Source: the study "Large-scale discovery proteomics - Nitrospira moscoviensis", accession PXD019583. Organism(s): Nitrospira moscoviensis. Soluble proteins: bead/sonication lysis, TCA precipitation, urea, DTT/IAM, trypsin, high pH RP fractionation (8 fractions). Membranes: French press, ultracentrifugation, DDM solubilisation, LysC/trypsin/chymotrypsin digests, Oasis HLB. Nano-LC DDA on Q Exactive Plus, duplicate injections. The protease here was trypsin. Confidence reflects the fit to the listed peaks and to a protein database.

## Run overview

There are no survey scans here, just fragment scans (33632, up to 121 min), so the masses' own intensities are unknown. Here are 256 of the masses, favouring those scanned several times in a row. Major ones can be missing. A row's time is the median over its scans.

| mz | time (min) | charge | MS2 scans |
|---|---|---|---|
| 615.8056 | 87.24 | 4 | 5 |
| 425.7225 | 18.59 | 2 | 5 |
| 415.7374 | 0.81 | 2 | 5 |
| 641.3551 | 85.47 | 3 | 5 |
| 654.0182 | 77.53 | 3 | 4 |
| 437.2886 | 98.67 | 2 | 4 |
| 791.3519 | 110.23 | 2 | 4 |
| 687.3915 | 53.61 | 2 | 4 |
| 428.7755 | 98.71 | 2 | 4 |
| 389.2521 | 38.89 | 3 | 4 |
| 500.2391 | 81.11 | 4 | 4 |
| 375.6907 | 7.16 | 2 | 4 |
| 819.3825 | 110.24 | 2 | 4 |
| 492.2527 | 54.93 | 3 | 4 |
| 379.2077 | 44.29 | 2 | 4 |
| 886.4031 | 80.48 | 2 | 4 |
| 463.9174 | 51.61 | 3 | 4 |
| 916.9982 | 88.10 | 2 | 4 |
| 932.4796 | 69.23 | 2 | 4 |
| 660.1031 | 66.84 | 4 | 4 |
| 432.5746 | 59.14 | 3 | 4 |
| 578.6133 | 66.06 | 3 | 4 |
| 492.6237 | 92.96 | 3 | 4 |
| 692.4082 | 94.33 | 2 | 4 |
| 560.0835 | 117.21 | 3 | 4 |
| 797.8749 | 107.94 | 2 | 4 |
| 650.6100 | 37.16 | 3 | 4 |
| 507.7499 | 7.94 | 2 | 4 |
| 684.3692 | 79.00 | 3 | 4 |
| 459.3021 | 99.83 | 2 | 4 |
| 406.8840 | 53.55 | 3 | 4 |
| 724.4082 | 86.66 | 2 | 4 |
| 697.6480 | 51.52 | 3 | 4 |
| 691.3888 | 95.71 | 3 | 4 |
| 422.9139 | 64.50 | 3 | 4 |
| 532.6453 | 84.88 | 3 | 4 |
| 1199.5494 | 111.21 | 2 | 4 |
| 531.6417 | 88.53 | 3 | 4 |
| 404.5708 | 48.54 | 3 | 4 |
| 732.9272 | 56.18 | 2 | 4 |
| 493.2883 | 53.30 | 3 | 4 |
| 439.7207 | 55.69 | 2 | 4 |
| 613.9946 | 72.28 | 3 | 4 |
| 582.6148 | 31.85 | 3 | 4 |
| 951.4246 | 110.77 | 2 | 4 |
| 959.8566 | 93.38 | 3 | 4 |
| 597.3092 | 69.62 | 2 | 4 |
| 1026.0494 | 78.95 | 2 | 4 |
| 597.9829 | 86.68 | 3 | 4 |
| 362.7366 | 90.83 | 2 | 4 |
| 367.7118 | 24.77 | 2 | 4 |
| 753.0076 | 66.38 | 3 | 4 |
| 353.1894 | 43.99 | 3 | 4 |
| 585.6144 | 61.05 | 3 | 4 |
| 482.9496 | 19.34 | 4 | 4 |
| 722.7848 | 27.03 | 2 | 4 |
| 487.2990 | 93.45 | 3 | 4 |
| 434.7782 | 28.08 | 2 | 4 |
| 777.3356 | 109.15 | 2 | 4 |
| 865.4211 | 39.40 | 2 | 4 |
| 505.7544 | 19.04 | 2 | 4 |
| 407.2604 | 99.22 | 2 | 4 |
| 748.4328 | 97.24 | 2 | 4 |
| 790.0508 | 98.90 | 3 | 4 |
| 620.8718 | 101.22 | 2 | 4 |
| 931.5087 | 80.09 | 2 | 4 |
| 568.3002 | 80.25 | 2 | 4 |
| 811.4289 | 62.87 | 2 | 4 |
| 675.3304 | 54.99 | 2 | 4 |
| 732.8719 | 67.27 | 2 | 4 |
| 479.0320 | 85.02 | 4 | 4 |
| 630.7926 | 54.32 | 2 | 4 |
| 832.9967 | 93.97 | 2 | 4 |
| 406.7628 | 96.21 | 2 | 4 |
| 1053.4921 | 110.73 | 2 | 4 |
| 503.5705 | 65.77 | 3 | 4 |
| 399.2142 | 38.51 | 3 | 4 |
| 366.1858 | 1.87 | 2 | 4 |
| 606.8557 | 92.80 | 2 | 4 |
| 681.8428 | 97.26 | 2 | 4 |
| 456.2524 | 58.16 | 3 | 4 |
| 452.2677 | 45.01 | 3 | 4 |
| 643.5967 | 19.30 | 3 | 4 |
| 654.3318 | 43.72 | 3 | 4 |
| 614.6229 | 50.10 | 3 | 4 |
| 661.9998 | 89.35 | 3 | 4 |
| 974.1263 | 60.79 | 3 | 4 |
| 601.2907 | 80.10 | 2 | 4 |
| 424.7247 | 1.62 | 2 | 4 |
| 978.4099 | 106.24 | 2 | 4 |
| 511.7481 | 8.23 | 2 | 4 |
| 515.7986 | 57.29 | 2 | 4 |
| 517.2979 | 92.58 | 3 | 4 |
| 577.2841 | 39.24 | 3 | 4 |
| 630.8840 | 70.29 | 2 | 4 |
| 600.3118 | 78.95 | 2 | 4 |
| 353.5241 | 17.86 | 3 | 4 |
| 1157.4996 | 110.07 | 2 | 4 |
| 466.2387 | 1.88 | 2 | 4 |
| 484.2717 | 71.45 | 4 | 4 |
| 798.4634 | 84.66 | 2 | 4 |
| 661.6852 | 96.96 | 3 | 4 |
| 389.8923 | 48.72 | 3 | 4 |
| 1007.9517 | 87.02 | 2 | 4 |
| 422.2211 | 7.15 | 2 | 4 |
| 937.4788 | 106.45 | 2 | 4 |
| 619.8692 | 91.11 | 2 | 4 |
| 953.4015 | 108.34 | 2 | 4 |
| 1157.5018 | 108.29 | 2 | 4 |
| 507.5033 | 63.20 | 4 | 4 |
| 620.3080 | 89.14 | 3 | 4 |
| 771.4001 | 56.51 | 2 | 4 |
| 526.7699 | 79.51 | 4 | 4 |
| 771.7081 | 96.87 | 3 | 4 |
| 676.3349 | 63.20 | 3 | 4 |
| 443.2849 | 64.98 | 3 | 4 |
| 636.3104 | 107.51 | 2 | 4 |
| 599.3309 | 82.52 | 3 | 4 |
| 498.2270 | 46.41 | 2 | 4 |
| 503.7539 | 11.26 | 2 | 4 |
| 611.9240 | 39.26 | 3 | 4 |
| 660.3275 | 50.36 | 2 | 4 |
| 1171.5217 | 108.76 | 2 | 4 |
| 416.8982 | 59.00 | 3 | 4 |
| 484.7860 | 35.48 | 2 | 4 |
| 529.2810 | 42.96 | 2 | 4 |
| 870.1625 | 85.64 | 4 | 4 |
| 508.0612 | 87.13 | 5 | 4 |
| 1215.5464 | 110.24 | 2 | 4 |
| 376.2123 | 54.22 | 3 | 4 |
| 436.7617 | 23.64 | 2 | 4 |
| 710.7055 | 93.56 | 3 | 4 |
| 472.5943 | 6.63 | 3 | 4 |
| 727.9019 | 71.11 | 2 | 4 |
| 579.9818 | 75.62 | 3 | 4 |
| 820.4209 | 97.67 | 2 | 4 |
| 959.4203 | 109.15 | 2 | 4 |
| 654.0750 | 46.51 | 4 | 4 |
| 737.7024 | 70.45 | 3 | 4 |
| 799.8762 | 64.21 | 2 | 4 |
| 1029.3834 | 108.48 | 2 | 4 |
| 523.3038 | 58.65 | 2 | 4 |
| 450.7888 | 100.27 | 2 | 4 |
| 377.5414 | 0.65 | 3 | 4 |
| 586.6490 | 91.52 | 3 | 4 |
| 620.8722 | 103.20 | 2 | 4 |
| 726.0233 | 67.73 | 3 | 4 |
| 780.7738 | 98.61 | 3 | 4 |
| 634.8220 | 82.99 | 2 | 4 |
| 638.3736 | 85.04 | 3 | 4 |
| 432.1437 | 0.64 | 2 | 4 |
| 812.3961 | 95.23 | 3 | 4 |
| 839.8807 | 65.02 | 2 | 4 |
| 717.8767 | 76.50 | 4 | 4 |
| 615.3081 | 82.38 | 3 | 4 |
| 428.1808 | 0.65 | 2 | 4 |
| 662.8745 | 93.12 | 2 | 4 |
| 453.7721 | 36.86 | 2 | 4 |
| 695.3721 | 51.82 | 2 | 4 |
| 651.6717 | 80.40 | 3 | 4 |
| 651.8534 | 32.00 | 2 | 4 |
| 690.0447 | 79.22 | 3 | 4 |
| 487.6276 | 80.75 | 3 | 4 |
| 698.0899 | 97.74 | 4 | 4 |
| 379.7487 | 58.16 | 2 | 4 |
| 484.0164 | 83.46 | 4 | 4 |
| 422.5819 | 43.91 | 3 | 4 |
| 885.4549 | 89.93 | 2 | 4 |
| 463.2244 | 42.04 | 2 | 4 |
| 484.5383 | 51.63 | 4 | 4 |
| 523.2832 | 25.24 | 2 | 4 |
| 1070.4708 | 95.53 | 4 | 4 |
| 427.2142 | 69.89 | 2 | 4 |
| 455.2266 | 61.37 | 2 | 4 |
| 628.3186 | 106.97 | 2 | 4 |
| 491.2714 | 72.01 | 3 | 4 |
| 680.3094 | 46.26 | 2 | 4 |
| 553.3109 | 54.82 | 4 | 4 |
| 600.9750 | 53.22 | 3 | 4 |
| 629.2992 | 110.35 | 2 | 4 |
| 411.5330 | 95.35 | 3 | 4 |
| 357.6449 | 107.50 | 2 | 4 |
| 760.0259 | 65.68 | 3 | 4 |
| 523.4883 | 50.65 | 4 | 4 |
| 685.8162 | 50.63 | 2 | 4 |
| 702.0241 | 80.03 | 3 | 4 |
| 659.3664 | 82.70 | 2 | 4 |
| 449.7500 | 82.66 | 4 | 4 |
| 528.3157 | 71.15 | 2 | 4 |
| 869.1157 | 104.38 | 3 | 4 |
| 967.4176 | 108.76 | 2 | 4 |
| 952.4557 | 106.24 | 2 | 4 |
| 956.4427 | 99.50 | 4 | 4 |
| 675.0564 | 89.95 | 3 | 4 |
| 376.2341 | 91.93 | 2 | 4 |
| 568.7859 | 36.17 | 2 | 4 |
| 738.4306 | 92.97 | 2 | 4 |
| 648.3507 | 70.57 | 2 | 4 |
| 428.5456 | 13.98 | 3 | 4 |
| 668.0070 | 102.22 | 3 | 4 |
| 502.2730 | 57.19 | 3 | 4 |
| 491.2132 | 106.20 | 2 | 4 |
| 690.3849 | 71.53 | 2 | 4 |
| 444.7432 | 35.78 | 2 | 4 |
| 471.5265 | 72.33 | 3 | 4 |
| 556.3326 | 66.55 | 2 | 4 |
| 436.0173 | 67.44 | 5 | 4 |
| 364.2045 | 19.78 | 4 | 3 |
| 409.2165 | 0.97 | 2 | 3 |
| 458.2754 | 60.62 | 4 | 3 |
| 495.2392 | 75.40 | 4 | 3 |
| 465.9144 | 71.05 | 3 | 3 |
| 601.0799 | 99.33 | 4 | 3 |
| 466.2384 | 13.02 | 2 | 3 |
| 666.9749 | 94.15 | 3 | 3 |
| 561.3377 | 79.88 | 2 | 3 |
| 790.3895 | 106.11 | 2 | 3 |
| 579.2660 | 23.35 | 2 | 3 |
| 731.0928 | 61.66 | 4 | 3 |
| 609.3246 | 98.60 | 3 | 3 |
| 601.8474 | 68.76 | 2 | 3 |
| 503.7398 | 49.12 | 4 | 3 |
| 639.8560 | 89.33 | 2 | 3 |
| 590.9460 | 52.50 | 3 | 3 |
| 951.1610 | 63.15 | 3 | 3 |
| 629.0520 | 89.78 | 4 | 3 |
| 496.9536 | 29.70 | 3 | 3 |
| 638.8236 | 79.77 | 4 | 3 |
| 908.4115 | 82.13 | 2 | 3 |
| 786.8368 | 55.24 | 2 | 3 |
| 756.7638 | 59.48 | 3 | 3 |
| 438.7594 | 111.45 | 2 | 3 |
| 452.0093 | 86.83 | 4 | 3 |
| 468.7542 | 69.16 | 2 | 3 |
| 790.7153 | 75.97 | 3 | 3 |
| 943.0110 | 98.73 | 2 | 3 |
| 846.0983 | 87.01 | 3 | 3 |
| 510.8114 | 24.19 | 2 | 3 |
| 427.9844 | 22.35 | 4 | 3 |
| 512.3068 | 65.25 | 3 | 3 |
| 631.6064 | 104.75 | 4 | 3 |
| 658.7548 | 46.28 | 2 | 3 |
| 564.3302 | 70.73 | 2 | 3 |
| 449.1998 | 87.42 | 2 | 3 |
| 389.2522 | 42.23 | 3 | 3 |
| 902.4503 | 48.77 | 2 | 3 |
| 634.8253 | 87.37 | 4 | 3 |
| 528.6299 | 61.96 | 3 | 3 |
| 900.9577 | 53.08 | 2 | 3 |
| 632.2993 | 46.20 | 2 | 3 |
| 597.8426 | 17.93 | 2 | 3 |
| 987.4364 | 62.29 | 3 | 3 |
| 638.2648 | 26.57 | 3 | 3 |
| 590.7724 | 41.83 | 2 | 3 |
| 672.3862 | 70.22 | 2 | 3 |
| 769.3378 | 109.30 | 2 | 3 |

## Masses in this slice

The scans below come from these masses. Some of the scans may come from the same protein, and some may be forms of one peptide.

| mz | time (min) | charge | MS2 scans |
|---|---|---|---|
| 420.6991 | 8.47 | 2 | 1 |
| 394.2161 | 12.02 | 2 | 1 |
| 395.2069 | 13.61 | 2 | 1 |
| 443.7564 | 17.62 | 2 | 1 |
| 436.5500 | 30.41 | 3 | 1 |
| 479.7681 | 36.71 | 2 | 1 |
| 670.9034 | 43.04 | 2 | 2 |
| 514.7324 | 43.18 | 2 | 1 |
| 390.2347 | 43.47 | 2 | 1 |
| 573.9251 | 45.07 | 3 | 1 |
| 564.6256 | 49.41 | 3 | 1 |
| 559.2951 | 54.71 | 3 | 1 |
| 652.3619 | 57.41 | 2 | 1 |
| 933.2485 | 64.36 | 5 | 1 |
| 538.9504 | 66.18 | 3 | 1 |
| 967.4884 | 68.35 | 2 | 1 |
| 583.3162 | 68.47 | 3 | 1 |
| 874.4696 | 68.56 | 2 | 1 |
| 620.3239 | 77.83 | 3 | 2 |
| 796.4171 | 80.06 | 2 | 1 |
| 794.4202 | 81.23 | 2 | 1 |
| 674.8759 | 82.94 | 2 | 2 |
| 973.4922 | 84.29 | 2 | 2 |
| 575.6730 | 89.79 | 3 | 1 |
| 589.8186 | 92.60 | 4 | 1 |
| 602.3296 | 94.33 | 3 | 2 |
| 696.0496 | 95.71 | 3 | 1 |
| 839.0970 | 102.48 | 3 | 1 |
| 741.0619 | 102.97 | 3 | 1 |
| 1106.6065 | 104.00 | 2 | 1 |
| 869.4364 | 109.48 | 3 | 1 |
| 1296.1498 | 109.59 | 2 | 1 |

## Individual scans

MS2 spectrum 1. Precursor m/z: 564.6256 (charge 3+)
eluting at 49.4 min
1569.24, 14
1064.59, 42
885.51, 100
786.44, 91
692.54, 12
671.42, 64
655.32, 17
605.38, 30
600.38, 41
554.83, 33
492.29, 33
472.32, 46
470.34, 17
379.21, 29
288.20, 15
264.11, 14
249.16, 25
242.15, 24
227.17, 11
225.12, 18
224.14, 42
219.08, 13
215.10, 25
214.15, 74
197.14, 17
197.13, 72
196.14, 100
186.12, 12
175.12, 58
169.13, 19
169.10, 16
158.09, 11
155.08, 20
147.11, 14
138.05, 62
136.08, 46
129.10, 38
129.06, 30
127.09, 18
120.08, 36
Labelled peaks: y_1 +R = 175.12, y_3 +GF = 379.21, y_4 +L = 492.29, y_5 +L = 605.38, y_9 = 1064.59, b_2 +AM[Oxidation] = 219.08, y_1-NH3 = 158.09, b_2-CH4SO = 155.08, Imm-F = 120.08
Proposed peptide: AM[Oxidation]GSHKPSFQLLGFR
Estimated confidence: fairly high
Protein: Citramalate synthase (NITMOv2_4464, A0A0K2GIQ1)
Further peaks fit a co-eluting peptide: QIVDAQAIIR (2+), giving b_2 = 242.15, y_2 = 288.20, y_4 = 472.32, y_5 = 600.38, y_6 = 671.42, y_7 = 786.44, y_8 = 885.51

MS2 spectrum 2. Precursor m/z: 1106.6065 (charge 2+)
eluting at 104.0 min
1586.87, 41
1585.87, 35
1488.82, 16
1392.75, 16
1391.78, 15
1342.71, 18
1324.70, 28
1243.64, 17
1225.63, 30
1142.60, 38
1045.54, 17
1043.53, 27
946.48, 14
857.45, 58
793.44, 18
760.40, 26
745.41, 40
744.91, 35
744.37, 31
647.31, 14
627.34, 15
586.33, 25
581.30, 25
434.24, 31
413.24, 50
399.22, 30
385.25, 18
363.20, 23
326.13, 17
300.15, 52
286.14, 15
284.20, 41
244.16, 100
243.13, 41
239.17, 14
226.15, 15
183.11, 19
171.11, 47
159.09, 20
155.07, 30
Labelled peaks: y_2 +PK = 244.16, y_12 = 1391.78, y_13 +P = 1488.82, y_13++ = 744.91, y_14 +P = 1585.87, y_14++ = 793.44, b_2 +LG = 171.11, b_3 +L = 284.20, b_4 +E = 413.24, b_6 +VD = 627.34, y_2-H2O = 226.15, a_4 = 385.25, GLE internal = 300.15, PPPA internal = 363.20, GLEV internal = 399.22, PPPAA internal = 434.24, PPPAAF internal = 581.30, PPAAFY internal = 647.31, Imm-W = 159.09, y_13++ isotope = 745.41, y_14 isotope = 1586.87
Proposed peptide: LGLEVDPPPAAFYIWVTVPK
Estimated confidence: fairly high
Protein: Aminotransferase (dapL, A0A0K2G7A0)

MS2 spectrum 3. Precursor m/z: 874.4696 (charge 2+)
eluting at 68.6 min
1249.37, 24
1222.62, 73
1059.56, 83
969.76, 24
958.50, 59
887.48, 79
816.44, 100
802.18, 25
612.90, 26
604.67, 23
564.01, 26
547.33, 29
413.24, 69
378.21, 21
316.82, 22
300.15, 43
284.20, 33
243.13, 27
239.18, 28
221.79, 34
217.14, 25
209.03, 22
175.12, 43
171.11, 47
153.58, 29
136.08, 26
Labelled peaks: y_1 +R = 175.12, y_7 = 816.44, y_8 +A = 887.48, y_9 +A = 958.50, y_10 +T = 1059.56, y_11 +Y = 1222.62, b_2 +IG = 171.11, b_3 +L = 284.20, b_4 +E = 413.24, LE internal = 243.13, GLE internal = 300.15, Imm-Y = 136.08
Proposed peptide: IGLELYTAAGPDMIKR
Estimated confidence: high
Protein: Orotidine 5'-phosphate decarboxylase (pyrF, A0A0K2GJ42)

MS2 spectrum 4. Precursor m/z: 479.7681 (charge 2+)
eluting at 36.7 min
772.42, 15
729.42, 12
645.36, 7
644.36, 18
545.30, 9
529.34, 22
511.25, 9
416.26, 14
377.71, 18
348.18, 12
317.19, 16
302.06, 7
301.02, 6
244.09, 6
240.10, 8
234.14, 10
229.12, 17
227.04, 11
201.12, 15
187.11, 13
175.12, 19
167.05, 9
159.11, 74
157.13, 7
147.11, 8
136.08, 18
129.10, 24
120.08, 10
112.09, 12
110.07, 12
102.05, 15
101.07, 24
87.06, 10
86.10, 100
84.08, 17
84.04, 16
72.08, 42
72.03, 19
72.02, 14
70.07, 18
Labelled peaks: y_1 +R = 175.12, y_3 +AA = 317.19, y_4 +V = 416.26, y_5 +L = 529.34, y_6 +D = 644.36, y_7 +Q = 772.42, b_2 +SV = 187.11, y_7-H2O++ = 377.71, a_2 = 159.11, DL-CO internal = 201.12, DL internal = 229.12, QD internal = 244.09, Imm-V = 72.08, Imm-Q-NH3 = 84.04, Imm-L/I = 86.10, Imm-Q = 101.07, Imm-R-NH3 = 112.09
Proposed peptide: SVQDLVAAR
Estimated confidence: high
Protein: Orotidine 5'-phosphate decarboxylase (pyrF, A0A0K2GJ42)

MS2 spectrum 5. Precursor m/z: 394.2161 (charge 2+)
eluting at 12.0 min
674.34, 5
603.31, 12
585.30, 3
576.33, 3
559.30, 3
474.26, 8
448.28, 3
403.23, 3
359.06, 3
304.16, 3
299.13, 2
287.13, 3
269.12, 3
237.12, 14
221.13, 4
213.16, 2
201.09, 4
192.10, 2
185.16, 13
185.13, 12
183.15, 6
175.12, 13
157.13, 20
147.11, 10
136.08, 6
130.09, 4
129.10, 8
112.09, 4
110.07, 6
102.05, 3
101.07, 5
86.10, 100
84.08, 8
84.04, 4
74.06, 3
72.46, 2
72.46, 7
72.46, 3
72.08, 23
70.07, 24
Labelled peaks: y_1 +R = 175.12, y_2 +E = 304.16, y_3 +V = 403.23, y_4 +A = 474.26, y_5 +E = 603.31, y_6 +A = 674.34, b_2 +LA = 185.13, y_2-NH3 = 287.13, y_5-H2O = 585.30, a_2 = 157.13, AE internal = 201.09, Imm-V = 72.08, Imm-E-H2O = 84.04, Imm-L/I = 86.10, Imm-E = 102.05, Imm-R-NH3 = 112.09
Proposed peptide: LAEAVER
Estimated confidence: high
Protein: Aminotransferase (dapL, A0A0K2G7A0)

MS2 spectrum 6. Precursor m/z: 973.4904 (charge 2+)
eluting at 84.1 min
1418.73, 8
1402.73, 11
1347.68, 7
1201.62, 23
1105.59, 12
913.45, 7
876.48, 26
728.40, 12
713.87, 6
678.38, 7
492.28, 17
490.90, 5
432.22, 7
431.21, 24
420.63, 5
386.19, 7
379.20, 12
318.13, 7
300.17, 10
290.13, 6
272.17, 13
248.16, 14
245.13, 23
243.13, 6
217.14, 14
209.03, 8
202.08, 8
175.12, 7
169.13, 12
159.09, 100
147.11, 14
Labelled peaks: y_1 +K = 147.11, y_2 +T = 248.16, y_3 +M = 379.20, y_4 +I = 492.28, y_6 +SV = 678.38, y_8 +PT = 876.48, y_11 +PNN = 1201.62, b_2 +LM = 245.13, b_3 +W = 431.21, a_2 = 217.14, NS internal = 202.08, WL-CO internal = 272.17, WL internal = 300.17, Imm-W = 159.09
Proposed peptide: LMWLNSPNNPTSVIMTK
Estimated confidence: high
Protein: Aminotransferase (dapL, A0A0K2G7A0)

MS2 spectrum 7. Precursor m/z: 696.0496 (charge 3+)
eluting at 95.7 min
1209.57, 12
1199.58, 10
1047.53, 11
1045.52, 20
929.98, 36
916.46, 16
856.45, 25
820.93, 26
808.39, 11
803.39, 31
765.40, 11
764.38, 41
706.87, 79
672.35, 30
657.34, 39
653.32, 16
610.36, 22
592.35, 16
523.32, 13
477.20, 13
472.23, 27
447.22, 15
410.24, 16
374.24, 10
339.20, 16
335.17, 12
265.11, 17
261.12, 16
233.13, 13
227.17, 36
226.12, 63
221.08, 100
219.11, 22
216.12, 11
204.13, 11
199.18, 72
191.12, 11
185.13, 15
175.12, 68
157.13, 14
Labelled peaks: y_1 +R = 175.12, y_12++ = 657.34, y_13++ +V = 706.87, y_14++ +D = 764.38, y_15++ +L = 820.93, y_16++ +A = 856.45, y_17++ +F = 929.98, b_2 +LI = 227.17, b_3 +F = 374.24, y_11-NH3 = 1199.58, a_2 = 199.18, AL-CO internal = 157.13, AL internal = 185.13, FA-CO internal = 191.12, FA internal = 219.11, FALD internal = 447.22
Proposed peptide: LIFALDVPSAAEADRLLDR picked at isotope +1
Estimated confidence: fairly high
Protein: Orotidine 5'-phosphate decarboxylase (pyrF, A0A0K2GJ42)

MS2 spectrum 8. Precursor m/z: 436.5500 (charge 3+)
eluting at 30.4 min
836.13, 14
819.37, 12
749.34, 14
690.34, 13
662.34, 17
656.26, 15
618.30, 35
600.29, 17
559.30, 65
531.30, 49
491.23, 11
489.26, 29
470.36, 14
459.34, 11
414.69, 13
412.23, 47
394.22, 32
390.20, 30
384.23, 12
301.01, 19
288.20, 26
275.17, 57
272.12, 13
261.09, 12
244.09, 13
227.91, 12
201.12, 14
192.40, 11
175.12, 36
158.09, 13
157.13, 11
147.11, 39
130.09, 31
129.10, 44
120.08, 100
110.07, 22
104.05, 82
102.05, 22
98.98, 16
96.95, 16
Labelled peaks: y_1 +K = 147.11, y_3 +GA = 275.17, y_4 +D = 390.20, y_5 +V = 489.26, y_6 +E = 618.30, y_7 +M = 749.34, b_4 = 412.23, b_5 +F = 559.30, b_6 +M = 690.34, b_7 +E = 819.37, y_1-H2O = 129.10, y_1-NH3 = 130.09, y_2-NH3 = 201.12, y_6-H2O = 600.29, b_4-H2O = 394.22, a_4 = 384.23, a_5 = 531.30, a_6 = 662.34, DGA internal = 244.09, ME internal = 261.09, VDG internal = 272.12, Imm-E = 102.05, Imm-M = 104.05, Imm-F = 120.08
Proposed peptide: RPASFMEVDGAK
Estimated confidence: high
Protein: Aminotransferase (dapL, A0A0K2G7A0)

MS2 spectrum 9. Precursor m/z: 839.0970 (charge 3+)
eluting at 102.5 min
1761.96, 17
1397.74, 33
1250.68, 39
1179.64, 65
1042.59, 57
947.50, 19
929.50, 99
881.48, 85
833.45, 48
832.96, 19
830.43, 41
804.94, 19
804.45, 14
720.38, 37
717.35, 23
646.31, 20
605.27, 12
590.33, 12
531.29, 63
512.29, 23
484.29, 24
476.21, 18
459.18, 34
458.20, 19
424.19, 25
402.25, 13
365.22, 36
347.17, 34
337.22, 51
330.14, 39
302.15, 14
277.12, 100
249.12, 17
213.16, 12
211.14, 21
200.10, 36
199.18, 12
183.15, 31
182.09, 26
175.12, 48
Labelled peaks: y_1 +R = 175.12, y_3 +IN = 402.25, y_4 +E = 531.29, y_5 +D = 646.31, y_6 +A = 717.35, y_7 +L = 830.43, y_8 +V = 929.50, y_9 +I = 1042.59, y_10 +H = 1179.64, y_10++ = 590.33, y_11 +A = 1250.68, y_12 +F = 1397.74, y_14++ +PI = 804.45, y_15++ +G = 832.96, y_16 +P = 1761.96, y_16++ = 881.48, b_2 +QA = 200.10, b_3 +F = 347.17, b_4 +E = 476.21, b_2-H2O = 182.09, b_3-NH3 = 330.14, b_4-H2O = 458.20, b_4-NH3 = 459.18, b_5-H2O = 605.27, PI-CO internal = 183.15, PI internal = 211.14, IV internal = 213.16, FE-CO internal = 249.12, FE internal = 277.12, PGPI internal = 365.22, FEF internal = 424.19, PGPIF internal = 512.29, y_14++ isotope = 804.94
Proposed peptide: QAFEFMPGPIFAHIVLADEINR
Estimated confidence: high
Protein: AAA+ ATPase domain-containing protein (NITMOv2_0260, A0A0K2G752)

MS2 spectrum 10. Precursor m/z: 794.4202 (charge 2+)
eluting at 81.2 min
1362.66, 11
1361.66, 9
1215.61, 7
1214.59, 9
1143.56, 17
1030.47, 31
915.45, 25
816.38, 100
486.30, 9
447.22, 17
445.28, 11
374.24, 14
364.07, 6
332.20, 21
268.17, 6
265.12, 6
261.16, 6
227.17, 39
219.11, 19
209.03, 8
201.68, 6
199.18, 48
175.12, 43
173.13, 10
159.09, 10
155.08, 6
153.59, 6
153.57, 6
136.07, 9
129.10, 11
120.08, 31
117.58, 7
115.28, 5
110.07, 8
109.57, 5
Labelled peaks: y_1 +R = 175.12, y_8 = 816.38, y_9 +V = 915.45, y_10 +D = 1030.47, y_11 +L = 1143.56, y_12 +A = 1214.59, y_13 +F = 1361.66, b_2 +LI = 227.17, b_3 +F = 374.24, b_4 +A = 445.28, a_2 = 199.18, FA internal = 219.11, IF internal = 261.16, IFA internal = 332.20, FALD internal = 447.22, Imm-F = 120.08
Proposed peptide: LIFALDVPSAAEADR
Estimated confidence: high
Protein: Orotidine 5'-phosphate decarboxylase (pyrF, A0A0K2GJ42)

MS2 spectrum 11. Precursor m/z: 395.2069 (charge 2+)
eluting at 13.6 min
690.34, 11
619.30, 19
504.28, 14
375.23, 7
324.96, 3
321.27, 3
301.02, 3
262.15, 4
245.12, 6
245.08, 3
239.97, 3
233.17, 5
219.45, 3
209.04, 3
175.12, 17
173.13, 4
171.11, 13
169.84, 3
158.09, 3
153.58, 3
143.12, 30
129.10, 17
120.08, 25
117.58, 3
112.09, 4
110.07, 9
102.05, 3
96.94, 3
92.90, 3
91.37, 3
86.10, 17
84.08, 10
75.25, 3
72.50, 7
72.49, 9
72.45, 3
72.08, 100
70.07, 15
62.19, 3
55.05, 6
Labelled peaks: y_1 +R = 175.12, y_2 +S = 262.15, y_3 +L = 375.23, y_4 +E = 504.28, y_5 +D = 619.30, y_6 +A = 690.34, b_2 +VA = 171.11, y_1-NH3 = 158.09, y_2-NH3 = 245.12, a_2 = 143.12, DE internal = 245.08, Imm-V = 72.08, Imm-L/I = 86.10, Imm-E = 102.05, Imm-R-NH3 = 112.09
Proposed peptide: VADELSR
Estimated confidence: high
Protein: 6-phosphogluconate dehydrogenase (NITMOv2_4818, A0A0K2GJS0)

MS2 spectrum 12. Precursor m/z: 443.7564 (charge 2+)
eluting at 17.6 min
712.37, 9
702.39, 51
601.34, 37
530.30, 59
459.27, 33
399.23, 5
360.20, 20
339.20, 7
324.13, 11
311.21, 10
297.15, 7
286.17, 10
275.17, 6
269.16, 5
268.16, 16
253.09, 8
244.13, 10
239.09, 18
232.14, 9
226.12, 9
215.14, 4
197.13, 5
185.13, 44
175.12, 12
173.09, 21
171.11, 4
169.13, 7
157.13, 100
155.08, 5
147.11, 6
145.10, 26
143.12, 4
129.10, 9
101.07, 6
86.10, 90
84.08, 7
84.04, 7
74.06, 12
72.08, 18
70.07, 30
Labelled peaks: y_1 +R = 175.12, y_2 +G = 232.14, y_3 +Q = 360.20, y_4 +V = 459.27, y_5 +A = 530.30, y_6 +A = 601.34, y_7 +T = 702.39, b_2 +AL = 185.13, b_3 +T = 286.17, y_8-H2O++ = 399.23, b_3-H2O = 268.16, b_4-H2O = 339.20, a_2 = 157.13, AV-CO internal = 143.12, TA-CO internal = 145.10, TA-H2O internal = 155.08, AV internal = 171.11, TA internal = 173.09, LT-H2O internal = 197.13, LT internal = 215.14, TAA-H2O internal = 226.12, TAA internal = 244.13, Imm-V = 72.08, Imm-T = 74.06, Imm-Q-NH3 = 84.04, Imm-L/I = 86.10, Imm-Q = 101.07
Proposed peptide: ALTAAVQGR
Estimated confidence: high
Protein: Orotidine 5'-phosphate decarboxylase (pyrF, A0A0K2GJ42)

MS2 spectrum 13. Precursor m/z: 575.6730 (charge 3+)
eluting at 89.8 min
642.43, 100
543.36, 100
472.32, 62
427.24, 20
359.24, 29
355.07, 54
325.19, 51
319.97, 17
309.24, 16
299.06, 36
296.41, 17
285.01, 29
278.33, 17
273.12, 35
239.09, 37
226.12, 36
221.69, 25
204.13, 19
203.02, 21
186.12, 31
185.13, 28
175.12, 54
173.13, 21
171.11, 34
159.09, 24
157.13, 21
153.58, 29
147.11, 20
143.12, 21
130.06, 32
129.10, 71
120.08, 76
Labelled peaks: y_1 +R = 175.12, y_3 +LA = 359.24, y_4 +L = 472.32, y_5 +A = 543.36, y_6 +V = 642.43, b_2 +GK = 186.12, PQV internal = 325.19
Proposed peptide: GKPQVIEMTVVALLAR
Estimated confidence: fairly high
Protein: AAA+ ATPase domain-containing protein (NITMOv2_0260, A0A0K2G752)

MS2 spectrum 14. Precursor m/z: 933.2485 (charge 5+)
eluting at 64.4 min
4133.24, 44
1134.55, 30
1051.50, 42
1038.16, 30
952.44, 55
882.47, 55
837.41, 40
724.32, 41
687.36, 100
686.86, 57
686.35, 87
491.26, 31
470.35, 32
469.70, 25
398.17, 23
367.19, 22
Labelled peaks: no ion series assigned
Proposed peptide: none found

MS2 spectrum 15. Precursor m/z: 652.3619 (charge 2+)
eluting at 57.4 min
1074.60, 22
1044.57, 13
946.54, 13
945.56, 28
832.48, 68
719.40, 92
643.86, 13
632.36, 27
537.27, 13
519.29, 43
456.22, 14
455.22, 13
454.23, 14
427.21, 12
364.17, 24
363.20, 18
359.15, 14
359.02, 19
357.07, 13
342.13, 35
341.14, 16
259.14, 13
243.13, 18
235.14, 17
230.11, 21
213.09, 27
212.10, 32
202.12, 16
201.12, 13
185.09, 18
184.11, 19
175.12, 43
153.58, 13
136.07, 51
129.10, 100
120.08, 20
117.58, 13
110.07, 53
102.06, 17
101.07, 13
Labelled peaks: y_1 +R = 175.12, y_3 +ST = 363.20, y_5 +GV = 519.29, y_6 +L = 632.36, y_7 +S = 719.40, y_8 +L = 832.48, y_9 +L = 945.56, y_10 +E = 1074.60, b_2 +QT = 230.11, b_3 +E = 359.15, y_2-NH3 = 259.14, b_2-H2O = 212.10, b_2-NH3 = 213.09, b_3-H2O = 341.14, b_3-NH3 = 342.13, b_4-H2O = 454.23, a_1 = 101.07, a_2 = 202.12, LS internal = 201.12, EL internal = 243.13, Imm-E = 102.06
Proposed peptide: QTELLSLGVSTR
Estimated confidence: high
Protein: AAA+ ATPase domain-containing protein (NITMOv2_0260, A0A0K2G752)

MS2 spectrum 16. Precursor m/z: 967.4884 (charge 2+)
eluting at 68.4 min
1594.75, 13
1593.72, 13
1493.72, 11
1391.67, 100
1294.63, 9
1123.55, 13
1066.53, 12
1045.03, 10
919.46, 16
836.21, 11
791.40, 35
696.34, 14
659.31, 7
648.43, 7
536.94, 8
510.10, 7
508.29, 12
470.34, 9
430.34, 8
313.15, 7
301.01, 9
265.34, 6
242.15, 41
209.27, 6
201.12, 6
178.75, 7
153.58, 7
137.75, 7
Labelled peaks: y_4 = 508.29, y_7 +PGE = 791.40, y_9 +GA = 919.46, y_10 +F = 1066.53, y_11 +G = 1123.55, y_13 +GN = 1294.63, y_14 +P = 1391.67, y_14++ = 696.34, b_3 +AGI = 242.15, VT internal = 201.12
Proposed peptide: AGIVTTPGNGFGAPGEGYIR
Estimated confidence: fairly high
Protein: Aminotransferase (dapL, A0A0K2G7A0)

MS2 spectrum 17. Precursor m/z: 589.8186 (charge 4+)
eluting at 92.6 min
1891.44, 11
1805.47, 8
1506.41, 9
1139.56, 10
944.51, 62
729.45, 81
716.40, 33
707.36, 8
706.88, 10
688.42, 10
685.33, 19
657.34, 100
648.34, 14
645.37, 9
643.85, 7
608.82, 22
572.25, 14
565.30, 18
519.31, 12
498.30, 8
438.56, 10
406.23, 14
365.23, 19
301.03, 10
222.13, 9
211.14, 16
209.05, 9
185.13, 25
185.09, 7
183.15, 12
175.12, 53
Labelled peaks: y_1 +R = 175.12, y_10++ = 565.30, y_11++ +S = 608.82, y_12++ +P = 657.34, y_12+++ = 438.56, y_13++ +V = 706.88, b_4 = 498.30, b_5 +F = 645.37, b_6 +A = 716.40, b_8 +LD = 944.51, y_12-H2O++ = 648.34, PS internal = 185.09, AL internal = 185.13
Proposed peptide: DRLIFALDVPSAAEADRLLDR
Estimated confidence: fairly high
Protein: Orotidine 5'-phosphate decarboxylase (pyrF, A0A0K2GJ42)

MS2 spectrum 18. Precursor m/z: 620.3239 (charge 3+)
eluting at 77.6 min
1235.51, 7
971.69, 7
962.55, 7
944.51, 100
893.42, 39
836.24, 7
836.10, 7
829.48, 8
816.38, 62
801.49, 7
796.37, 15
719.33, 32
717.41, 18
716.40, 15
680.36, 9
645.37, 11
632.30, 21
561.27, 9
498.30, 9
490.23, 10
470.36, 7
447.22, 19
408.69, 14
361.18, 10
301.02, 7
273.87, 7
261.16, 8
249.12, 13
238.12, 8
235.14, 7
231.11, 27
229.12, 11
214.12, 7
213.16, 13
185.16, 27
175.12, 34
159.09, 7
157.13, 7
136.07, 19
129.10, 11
Relative to scan 10, this peptide measures about 271.12 Da heavier. Shared peaks include scan 10's y_1 and y_8. Shifted by that mass: scan 10's b_2 to 498.30 (b_4 here), b_3 to 645.37 (b_5 here), b_4 to 716.40 (b_6 here).
Labelled peaks: y_1 +R = 175.12, y_3 +AD = 361.18, y_4 +E = 490.23, y_5 +A = 561.27, y_6 +A = 632.30, y_7 +S = 719.33, y_8 +P = 816.38, y_8++ = 408.69, b_4 = 498.30, b_5 +F = 645.37, b_6 +A = 716.40, b_7 +L = 829.48, b_8 +D = 944.51, a_7 = 801.49, LD internal = 229.12, IF internal = 261.16
Proposed peptide: DRLIFALDVPSAAEADR
Estimated confidence: high
Protein: Orotidine 5'-phosphate decarboxylase (pyrF, A0A0K2GJ42)

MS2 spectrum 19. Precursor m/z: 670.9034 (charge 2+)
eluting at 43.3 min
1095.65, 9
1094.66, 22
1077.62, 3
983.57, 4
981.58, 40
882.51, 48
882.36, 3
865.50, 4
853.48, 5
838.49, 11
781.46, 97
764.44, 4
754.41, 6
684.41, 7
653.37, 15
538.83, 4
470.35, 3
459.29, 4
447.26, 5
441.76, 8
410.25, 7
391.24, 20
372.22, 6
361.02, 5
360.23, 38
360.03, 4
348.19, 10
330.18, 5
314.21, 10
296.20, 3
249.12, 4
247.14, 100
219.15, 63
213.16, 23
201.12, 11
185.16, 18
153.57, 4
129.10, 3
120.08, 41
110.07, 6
Labelled peaks: y_4 = 372.22, y_7 +GVR = 684.41, y_8 +P = 781.46, y_8++ = 391.24, y_9 +T = 882.51, y_9++ = 441.76, y_10 +V = 981.58, y_11 +I = 1094.66, b_2 +FV = 247.14, b_3 +I = 360.23, b_4 +V = 459.29, y_1-H2O = 129.10, y_8-NH3 = 764.44, y_11-H2O++ = 538.83, a_2 = 219.15, VI-CO internal = 185.16, VT internal = 201.12, VI internal = 213.16, IVT-H2O internal = 296.20, IVT internal = 314.21, PGVR internal = 410.25, Imm-F = 120.08
Proposed peptide: FVIVTPGVRPAGK
Estimated confidence: high
Protein: Orotidine 5'-phosphate decarboxylase (pyrF, A0A0K2GJ42)

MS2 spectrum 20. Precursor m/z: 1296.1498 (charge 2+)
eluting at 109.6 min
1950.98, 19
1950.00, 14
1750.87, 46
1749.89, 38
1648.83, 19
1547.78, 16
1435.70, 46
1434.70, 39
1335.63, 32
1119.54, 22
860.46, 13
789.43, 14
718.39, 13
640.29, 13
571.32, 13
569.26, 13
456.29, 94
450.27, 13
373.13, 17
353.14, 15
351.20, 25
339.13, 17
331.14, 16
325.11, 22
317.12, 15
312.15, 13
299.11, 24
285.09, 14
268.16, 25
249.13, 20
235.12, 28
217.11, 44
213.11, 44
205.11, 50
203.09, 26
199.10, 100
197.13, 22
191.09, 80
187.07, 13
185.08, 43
Labelled peaks: y_4 = 456.29, y_5 +D = 571.32, y_6 +F = 718.39, y_7 +A = 789.43, y_8 +A = 860.46, y_10 +MQ = 1119.54, y_12 +SE = 1335.63, y_13 +V = 1434.70, y_14 +I = 1547.78, y_15 +T = 1648.83, y_16 +T = 1749.89, y_18 +TV = 1950.00, b_2 +DA = 187.07, b_4 +AD = 373.13, b_6 +PV = 569.26, b_7 +A = 640.29, PVA internal = 268.16, DPV internal = 312.15, y_13 isotope = 1435.70
Proposed peptide: DAADPVATVTTIVSEMQAAFDARPI picked at isotope +2
Estimated confidence: high
Protein: Orotidine 5'-phosphate decarboxylase (pyrF, A0A0K2GJ42)

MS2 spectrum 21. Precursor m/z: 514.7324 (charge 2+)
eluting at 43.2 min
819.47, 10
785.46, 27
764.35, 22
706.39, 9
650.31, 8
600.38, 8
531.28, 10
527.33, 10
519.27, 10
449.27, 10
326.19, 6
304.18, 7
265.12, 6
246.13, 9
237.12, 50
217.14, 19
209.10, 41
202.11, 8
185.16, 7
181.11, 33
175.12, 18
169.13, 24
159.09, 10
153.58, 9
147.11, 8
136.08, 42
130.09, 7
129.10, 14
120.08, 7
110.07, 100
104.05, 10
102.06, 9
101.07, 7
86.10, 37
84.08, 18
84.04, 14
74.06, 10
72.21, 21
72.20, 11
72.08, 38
Labelled peaks: y_1 +R = 175.12, y_4 +TGW = 519.27, y_5 +M = 650.31, y_6 +N = 764.35, b_2 +TY = 265.12, a_1 = 74.06, a_2 = 237.12, Imm-M = 104.05, Imm-Y = 136.08, Imm-W = 159.09
Proposed peptide: TYNMTGWR
Estimated confidence: high
Protein: Aminotransferase (dapL, A0A0K2G7A0)

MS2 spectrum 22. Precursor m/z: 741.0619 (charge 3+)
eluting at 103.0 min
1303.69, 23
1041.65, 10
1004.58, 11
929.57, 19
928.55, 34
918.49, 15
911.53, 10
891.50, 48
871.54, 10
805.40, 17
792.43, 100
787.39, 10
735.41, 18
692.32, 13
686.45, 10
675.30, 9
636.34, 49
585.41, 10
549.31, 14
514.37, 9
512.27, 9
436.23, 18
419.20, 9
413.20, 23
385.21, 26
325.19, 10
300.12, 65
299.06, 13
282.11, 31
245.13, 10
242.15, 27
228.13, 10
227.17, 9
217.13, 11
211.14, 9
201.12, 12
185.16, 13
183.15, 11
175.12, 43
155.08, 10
Labelled peaks: y_1 +R = 175.12, y_3 +FN = 436.23, y_4 +I = 549.31, y_5 +S = 636.34, y_6 +V = 735.41, y_7 +G = 792.43, y_8 +V = 891.50, y_9 +I = 1004.58, y_12 +PSD = 1303.69, b_2 +IQ = 242.15, b_6 = 692.32, b_7 +L = 805.40, b_8 +L = 918.49, y_3-NH3 = 419.20, b_6-NH3 = 675.30, b_7-H2O = 787.39, LP-CO internal = 183.15, SI internal = 201.12, LP internal = 211.14, LL internal = 227.17, PSD-H2O internal = 282.11, PSD internal = 300.12, DIVG internal = 385.21, LPSD internal = 413.20, PSDIV internal = 512.27
Proposed peptide: IQFTSDLLPSDIVGVSIFNR
Estimated confidence: high
Protein: AAA+ ATPase domain-containing protein (NITMOv2_0260, A0A0K2G752)

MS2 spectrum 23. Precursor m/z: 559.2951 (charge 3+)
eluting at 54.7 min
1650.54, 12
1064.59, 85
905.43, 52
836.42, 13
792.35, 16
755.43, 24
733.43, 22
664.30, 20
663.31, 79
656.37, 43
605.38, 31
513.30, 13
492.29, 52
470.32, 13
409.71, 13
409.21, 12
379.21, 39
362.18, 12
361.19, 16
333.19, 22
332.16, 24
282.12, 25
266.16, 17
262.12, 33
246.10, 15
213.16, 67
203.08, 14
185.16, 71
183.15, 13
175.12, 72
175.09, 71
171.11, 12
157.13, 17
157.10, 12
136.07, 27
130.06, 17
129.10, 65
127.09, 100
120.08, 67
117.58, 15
Against scan 1, the neutral mass is about 15.99 Da lighter. Recurring here: that scan's y_1, y_3, y_4, y_5 and y_9. Moved by the same mass: that scan's b_2 to 203.08.
Labelled peaks: y_1 +R = 175.12, y_3 +GF = 379.21, y_4 +L = 492.29, y_5 +L = 605.38, y_6 +Q = 733.43, y_9 +PSF = 1064.59, b_2 +AM = 203.08, y_3-NH3 = 362.18, y_11-H2O++ = 656.37, a_2 = 175.09, GSH internal = 282.12, Imm-F = 120.08
Proposed peptide: AMGSHKPSFQLLGFR
Estimated confidence: high
Protein: Citramalate synthase (NITMOv2_4464, A0A0K2GIQ1)

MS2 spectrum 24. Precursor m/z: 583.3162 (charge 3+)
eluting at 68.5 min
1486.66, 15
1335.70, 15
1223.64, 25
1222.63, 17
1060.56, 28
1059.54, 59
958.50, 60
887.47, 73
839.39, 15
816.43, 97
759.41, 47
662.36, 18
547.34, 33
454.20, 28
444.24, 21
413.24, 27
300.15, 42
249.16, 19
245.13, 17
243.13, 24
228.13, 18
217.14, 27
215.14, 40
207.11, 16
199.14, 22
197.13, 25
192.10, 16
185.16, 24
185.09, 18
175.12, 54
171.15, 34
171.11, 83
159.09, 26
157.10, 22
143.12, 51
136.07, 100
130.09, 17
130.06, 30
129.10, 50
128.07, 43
The same neutral mass as scan 3, in a different charge state and at about the same time. Shared peaks include scan 3's b_2, b_4, y_1, y_7, y_8, y_9, y_10 and y_11.
Labelled peaks: y_1 +R = 175.12, y_4 +MIK = 547.34, y_5 +D = 662.36, y_6 +P = 759.41, y_7 +G = 816.43, y_8 +A = 887.47, y_8++ = 444.24, y_9 +A = 958.50, y_10 +T = 1059.54, y_11 +Y = 1222.63, y_12 +L = 1335.70, b_2 +IG = 171.11, b_4 +LE = 413.24, a_2 = 143.12, LE-CO internal = 215.14, MI-CO internal = 217.14, LE internal = 243.13, MI internal = 245.13, GLE internal = 300.15, Imm-Y = 136.07, y_11 isotope = 1223.64
Proposed peptide: IGLELYTAAGPDMIKR
Estimated confidence: high
Protein: Orotidine 5'-phosphate decarboxylase (pyrF, A0A0K2GJ42)

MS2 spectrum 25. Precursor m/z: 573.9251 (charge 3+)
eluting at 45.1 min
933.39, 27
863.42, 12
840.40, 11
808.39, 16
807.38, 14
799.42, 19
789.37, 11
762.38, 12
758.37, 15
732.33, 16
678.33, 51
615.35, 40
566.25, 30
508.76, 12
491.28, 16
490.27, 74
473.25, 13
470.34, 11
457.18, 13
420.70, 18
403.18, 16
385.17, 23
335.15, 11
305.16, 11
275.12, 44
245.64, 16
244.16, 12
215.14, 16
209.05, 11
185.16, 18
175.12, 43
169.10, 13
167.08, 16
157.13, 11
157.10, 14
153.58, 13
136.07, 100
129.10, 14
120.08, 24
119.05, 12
Labelled peaks: y_1 +R = 175.12, y_4 +PAF = 490.27, y_4++ = 245.64, y_6 +GM = 678.33, y_7 +E = 807.38, b_2 +HH = 275.12, b_3 +Q = 403.18, b_4 +Y = 566.25, y_2-NH3 = 305.16, y_4-NH3 = 473.25, y_7-H2O = 789.37, b_3-H2O = 385.17, b_6-H2O = 732.33, PA internal = 169.10, Imm-F = 120.08, Imm-Y = 136.07
Proposed peptide: HHQYPSYEGMPAFR
Estimated confidence: high
Protein: Aminotransferase (dapL, A0A0K2G7A0)

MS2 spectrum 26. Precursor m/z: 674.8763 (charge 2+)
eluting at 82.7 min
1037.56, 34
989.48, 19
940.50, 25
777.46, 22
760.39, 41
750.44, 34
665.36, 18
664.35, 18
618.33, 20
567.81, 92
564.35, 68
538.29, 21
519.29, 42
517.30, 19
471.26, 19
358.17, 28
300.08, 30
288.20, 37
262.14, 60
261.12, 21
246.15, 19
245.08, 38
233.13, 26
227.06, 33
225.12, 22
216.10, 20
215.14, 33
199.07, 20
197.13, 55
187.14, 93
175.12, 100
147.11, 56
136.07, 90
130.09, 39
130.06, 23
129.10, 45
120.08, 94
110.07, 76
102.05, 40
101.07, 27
Labelled peaks: y_1 +K = 147.11, y_2 +D = 262.14, y_5 +AAI = 517.30, y_9 = 1037.56, y_9++ = 519.29, y_10++ +P = 567.81, b_2 +TL = 215.14, y_1-H2O = 129.10, y_1-NH3 = 130.09, b_2-H2O = 197.13, a_2 = 187.14, PY-CO internal = 233.13, PY internal = 261.12, PPY internal = 358.17, LPPY internal = 471.26, PPYLF internal = 618.33, Imm-F = 120.08, Imm-Y = 136.07
Proposed peptide: TLPPYLFAAIDK
Estimated confidence: high
Protein: Aminotransferase (dapL, A0A0K2G7A0)

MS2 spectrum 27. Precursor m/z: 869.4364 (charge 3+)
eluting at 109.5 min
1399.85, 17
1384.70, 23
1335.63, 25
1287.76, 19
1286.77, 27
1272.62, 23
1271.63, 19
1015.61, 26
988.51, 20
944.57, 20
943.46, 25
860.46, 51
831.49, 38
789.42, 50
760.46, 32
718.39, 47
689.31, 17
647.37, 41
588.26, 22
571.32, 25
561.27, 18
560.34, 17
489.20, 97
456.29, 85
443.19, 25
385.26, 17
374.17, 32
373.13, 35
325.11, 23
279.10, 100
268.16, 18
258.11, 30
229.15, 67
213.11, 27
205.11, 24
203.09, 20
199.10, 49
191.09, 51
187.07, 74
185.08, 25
Labelled peaks: y_2 +PI = 229.15, y_3 +R = 385.26, y_4 +A = 456.29, y_5 +D = 571.32, y_6 +F = 718.39, y_7 +A = 789.42, y_8 +A = 860.46, y_9 +Q = 988.51, b_2 +DA = 187.07, b_3 +A = 258.11, b_4 +D = 373.13, PVA internal = 268.16
Proposed peptide: DAADPVATVTTIVSEM[Oxidation]QAAFDARPI picked at isotope +1
Estimated confidence: fairly high
Also possible: DAADP[Oxidation]VATVTTIVSEMQAAFDARPI picked at isotope +1 [very low]
Protein: Orotidine 5'-phosphate decarboxylase (pyrF, A0A0K2GJ42)

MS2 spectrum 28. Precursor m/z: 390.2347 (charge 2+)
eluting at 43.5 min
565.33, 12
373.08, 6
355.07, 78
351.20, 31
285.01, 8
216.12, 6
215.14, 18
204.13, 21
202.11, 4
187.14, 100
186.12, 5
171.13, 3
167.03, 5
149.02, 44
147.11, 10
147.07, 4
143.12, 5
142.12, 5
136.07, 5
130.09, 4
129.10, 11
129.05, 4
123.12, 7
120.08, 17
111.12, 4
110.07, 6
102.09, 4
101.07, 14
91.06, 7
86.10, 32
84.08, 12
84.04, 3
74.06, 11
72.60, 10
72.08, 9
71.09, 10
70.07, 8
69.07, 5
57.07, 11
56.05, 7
Labelled peaks: y_1 +K = 147.11, y_2 +G = 204.13, y_3 +F = 351.20, y_5 +TL = 565.33, b_2 +TI = 215.14, y_1-H2O = 129.10, y_1-NH3 = 130.09, y_2-H2O = 186.12, a_1 = 74.06, a_2 = 187.14, Imm-K-NH3 = 84.08, Imm-L/I = 86.10, Imm-F = 120.08
Proposed peptide: TITLFGK
Estimated confidence: high
Protein: Citramalate synthase (NITMOv2_4464, A0A0K2GIQ1)

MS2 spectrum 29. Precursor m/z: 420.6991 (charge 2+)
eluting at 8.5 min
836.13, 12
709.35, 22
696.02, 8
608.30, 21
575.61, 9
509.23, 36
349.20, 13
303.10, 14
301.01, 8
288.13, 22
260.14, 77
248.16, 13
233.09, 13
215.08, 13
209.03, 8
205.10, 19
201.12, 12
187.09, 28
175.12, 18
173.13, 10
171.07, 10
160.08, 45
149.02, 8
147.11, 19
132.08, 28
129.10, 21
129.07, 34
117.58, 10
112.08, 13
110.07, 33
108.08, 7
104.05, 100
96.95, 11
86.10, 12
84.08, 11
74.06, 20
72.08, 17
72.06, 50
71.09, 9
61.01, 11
Labelled peaks: y_1 +K = 147.11, y_2 +T = 248.16, y_3 +T = 349.20, y_4 +C[Carbamidomethyl] = 509.23, y_5 +V = 608.30, y_6 +T = 709.35, b_2 +MT = 233.09, y_1-H2O = 129.10, b_2-H2O = 215.08, a_2 = 205.10, Imm-V = 72.08, Imm-T = 74.06, Imm-K-NH3 = 84.08, Imm-M = 104.05
Proposed peptide: MTVC[Carbamidomethyl]TTK
Estimated confidence: high
Protein: Aminotransferase (dapL, A0A0K2G7A0)

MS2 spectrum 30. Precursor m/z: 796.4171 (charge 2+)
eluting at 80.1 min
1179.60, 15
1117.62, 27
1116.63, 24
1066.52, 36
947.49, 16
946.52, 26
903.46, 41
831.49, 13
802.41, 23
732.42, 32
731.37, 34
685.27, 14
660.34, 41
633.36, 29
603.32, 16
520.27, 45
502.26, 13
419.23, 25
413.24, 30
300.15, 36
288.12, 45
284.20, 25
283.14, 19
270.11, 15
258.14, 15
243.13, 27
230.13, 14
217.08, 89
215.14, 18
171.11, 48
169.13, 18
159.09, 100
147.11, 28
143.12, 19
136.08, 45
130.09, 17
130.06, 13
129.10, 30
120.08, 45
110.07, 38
Relative to scan 3, the neutral mass is about 156.11 Da lighter. Recurring here: that scan's b_2, b_3 and b_4. Shifted by that mass: scan 3's y_7 to 660.34 (y_6 here), y_8 to 731.37 (y_7 here), y_9 to 802.41 (y_8 here), y_10 to 903.46 (y_9 here), y_11 to 1066.52 (y_10 here).
Labelled peaks: y_1 +K = 147.11, y_5 = 603.32, y_6 +G = 660.34, y_7 +A = 731.37, y_8 +A = 802.41, y_9 +T = 903.46, y_10 +Y = 1066.52, y_11 +L = 1179.60, b_2 +IG = 171.11, b_3 +L = 284.20, b_4 +E = 413.24, y_1-H2O = 129.10, y_1-NH3 = 130.09, a_2 = 143.12, GPD internal = 270.11, GLE internal = 300.15, Imm-Y = 136.08
Proposed peptide: IGLELYTAAGPDMIK
Estimated confidence: high
Protein: Orotidine 5'-phosphate decarboxylase (pyrF, A0A0K2GJ42)

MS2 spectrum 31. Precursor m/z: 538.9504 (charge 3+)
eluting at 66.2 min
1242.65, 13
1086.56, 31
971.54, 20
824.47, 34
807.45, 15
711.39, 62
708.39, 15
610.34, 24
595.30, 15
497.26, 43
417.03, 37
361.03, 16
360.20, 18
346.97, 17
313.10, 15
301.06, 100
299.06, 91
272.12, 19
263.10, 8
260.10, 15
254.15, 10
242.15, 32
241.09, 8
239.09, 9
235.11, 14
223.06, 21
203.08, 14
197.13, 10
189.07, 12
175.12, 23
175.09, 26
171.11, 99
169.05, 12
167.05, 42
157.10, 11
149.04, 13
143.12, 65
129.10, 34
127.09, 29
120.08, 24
Labelled peaks: y_1 +R = 175.12, y_3 +AN = 360.20, y_4 +H = 497.26, y_5 +I = 610.34, y_6 +T = 711.39, y_7 +L = 824.47, y_8 +F = 971.54, y_9 +D = 1086.56, y_11 +GV = 1242.65, b_2 +VA = 171.11, b_3 +A = 242.15, y_7-NH3 = 807.45, a_2 = 143.12, GV-CO internal = 129.10, GV internal = 157.10, AM-CO internal = 175.09, MG internal = 189.07, AM internal = 203.08, DF-CO internal = 235.11, AMG internal = 260.10, DF internal = 263.10, GVD internal = 272.12, Imm-F = 120.08
Proposed peptide: VAAMGVDFLTIHANR
Estimated confidence: high
Protein: Orotidine 5'-phosphate decarboxylase (pyrF, A0A0K2GJ42)

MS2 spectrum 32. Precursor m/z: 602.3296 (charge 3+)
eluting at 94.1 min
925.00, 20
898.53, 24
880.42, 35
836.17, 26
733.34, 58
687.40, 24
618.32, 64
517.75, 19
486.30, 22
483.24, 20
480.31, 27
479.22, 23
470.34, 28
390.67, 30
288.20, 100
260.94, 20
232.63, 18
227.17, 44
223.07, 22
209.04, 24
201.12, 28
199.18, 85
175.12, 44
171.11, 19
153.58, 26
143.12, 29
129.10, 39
Labelled peaks: y_1 +R = 175.12, y_2 +L = 288.20, y_5 +SQD = 618.32, y_6 +D = 733.34, b_2 +LL = 227.17, b_5-H2O = 480.31, a_2 = 199.18, AV-CO internal = 143.12, AV internal = 171.11, VT internal = 201.12
Proposed peptide: LLAVTVLTNFDSQDLR
Estimated confidence: fairly high
Protein: Orotidine 5'-phosphate decarboxylase (pyrF, A0A0K2GJ42)

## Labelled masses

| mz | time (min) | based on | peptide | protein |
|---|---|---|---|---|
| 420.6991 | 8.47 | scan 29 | MTVC[Carbamidomethyl]TTK | dapL |
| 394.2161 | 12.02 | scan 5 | LAEAVER | dapL |
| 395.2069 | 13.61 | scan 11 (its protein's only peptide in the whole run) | VADELSR | 6-phosphogluconate dehydrogenase (A0A0K2GJS0) (rests on one peptide) |
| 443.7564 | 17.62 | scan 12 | ALTAAVQGR | pyrF |
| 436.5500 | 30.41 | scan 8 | RPASFMEVDGAK | dapL |
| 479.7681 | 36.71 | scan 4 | SVQDLVAAR | pyrF |
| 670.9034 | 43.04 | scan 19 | FVIVTPGVRPAGK | pyrF |
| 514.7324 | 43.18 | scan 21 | TYNMTGWR | dapL |
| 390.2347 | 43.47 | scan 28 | TITLFGK | Citramalate synthase (A0A0K2GIQ1) |
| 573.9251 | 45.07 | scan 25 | HHQYPSYEGMPAFR | dapL |
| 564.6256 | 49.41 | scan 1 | AM[Oxidation]GSHKPSFQLLGFR | Citramalate synthase (A0A0K2GIQ1) |
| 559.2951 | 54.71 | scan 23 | AMGSHKPSFQLLGFR | Citramalate synthase (A0A0K2GIQ1) |
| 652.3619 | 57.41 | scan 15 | QTELLSLGVSTR | AAA+ ATPase domain-containing protein (A0A0K2G752) |
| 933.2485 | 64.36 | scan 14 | unlabelled | - |
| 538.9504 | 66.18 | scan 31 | VAAMGVDFLTIHANR | pyrF |
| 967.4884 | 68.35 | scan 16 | AGIVTTPGNGFGAPGEGYIR | dapL |
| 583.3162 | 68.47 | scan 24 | IGLELYTAAGPDMIKR | pyrF |
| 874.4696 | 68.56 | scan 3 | IGLELYTAAGPDMIKR | pyrF |
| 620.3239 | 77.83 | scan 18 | DRLIFALDVPSAAEADR | pyrF |
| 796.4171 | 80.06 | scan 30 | IGLELYTAAGPDMIK | pyrF |
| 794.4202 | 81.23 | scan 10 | LIFALDVPSAAEADR | pyrF |
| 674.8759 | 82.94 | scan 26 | TLPPYLFAAIDK | dapL |
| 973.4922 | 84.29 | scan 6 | LMWLNSPNNPTSVIMTK | dapL |
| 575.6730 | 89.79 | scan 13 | GKPQVIEMTVVALLAR | AAA+ ATPase domain-containing protein (A0A0K2G752) |
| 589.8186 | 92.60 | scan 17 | DRLIFALDVPSAAEADRLLDR | pyrF |
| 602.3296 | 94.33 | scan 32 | LLAVTVLTNFDSQDLR | pyrF |
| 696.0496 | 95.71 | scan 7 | LIFALDVPSAAEADRLLDR picked at isotope +1 | pyrF |
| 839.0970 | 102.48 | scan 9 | QAFEFMPGPIFAHIVLADEINR | AAA+ ATPase domain-containing protein (A0A0K2G752) |
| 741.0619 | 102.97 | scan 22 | IQFTSDLLPSDIVGVSIFNR | AAA+ ATPase domain-containing protein (A0A0K2G752) |
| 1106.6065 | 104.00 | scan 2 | LGLEVDPPPAAFYIWVTVPK | dapL |
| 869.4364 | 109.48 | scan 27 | DAADPVATVTTIVSEM[Oxidation]QAAFDARPI picked at isotope +1 (site uncertain) | pyrF |
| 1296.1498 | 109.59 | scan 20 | DAADPVATVTTIVSEMQAAFDARPI picked at isotope +2 | pyrF |

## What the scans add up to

- Scans 1, 23 and 28: 2 peptides of Citramalate synthase (NITMOv2_4464, A0A0K2GIQ1). These scans cover residues 99-105 and 386-400 of its 520 residues.
- Scans 2, 5, 6, 8, 16, 21, 25, 26 and 29: 9 peptides of Aminotransferase (dapL, A0A0K2G7A0). These scans cover residues 14-25, 66-79, 173-189, 221-232, 244-251, 316-335, 350-376 and 379-385 of its 391 residues.
- Scans 3, 4, 7, 10, 12, 17, 18, 19, 20, 24, 27, 30, 31 and 32: 12 peptides of Orotidine 5'-phosphate decarboxylase (pyrF, A0A0K2GJ42). These scans cover residues 8-28, 38-53, 81-95, 97-105, 112-127, 134-142, 172-184 and 214-238 of its 238 residues.
- Scans 9, 13, 15 and 22: 4 peptides of AAA+ ATPase domain-containing protein (NITMOv2_0260, A0A0K2G752). These scans cover residues 20-35, 66-85, 88-109 and 233-244 of its 313 residues.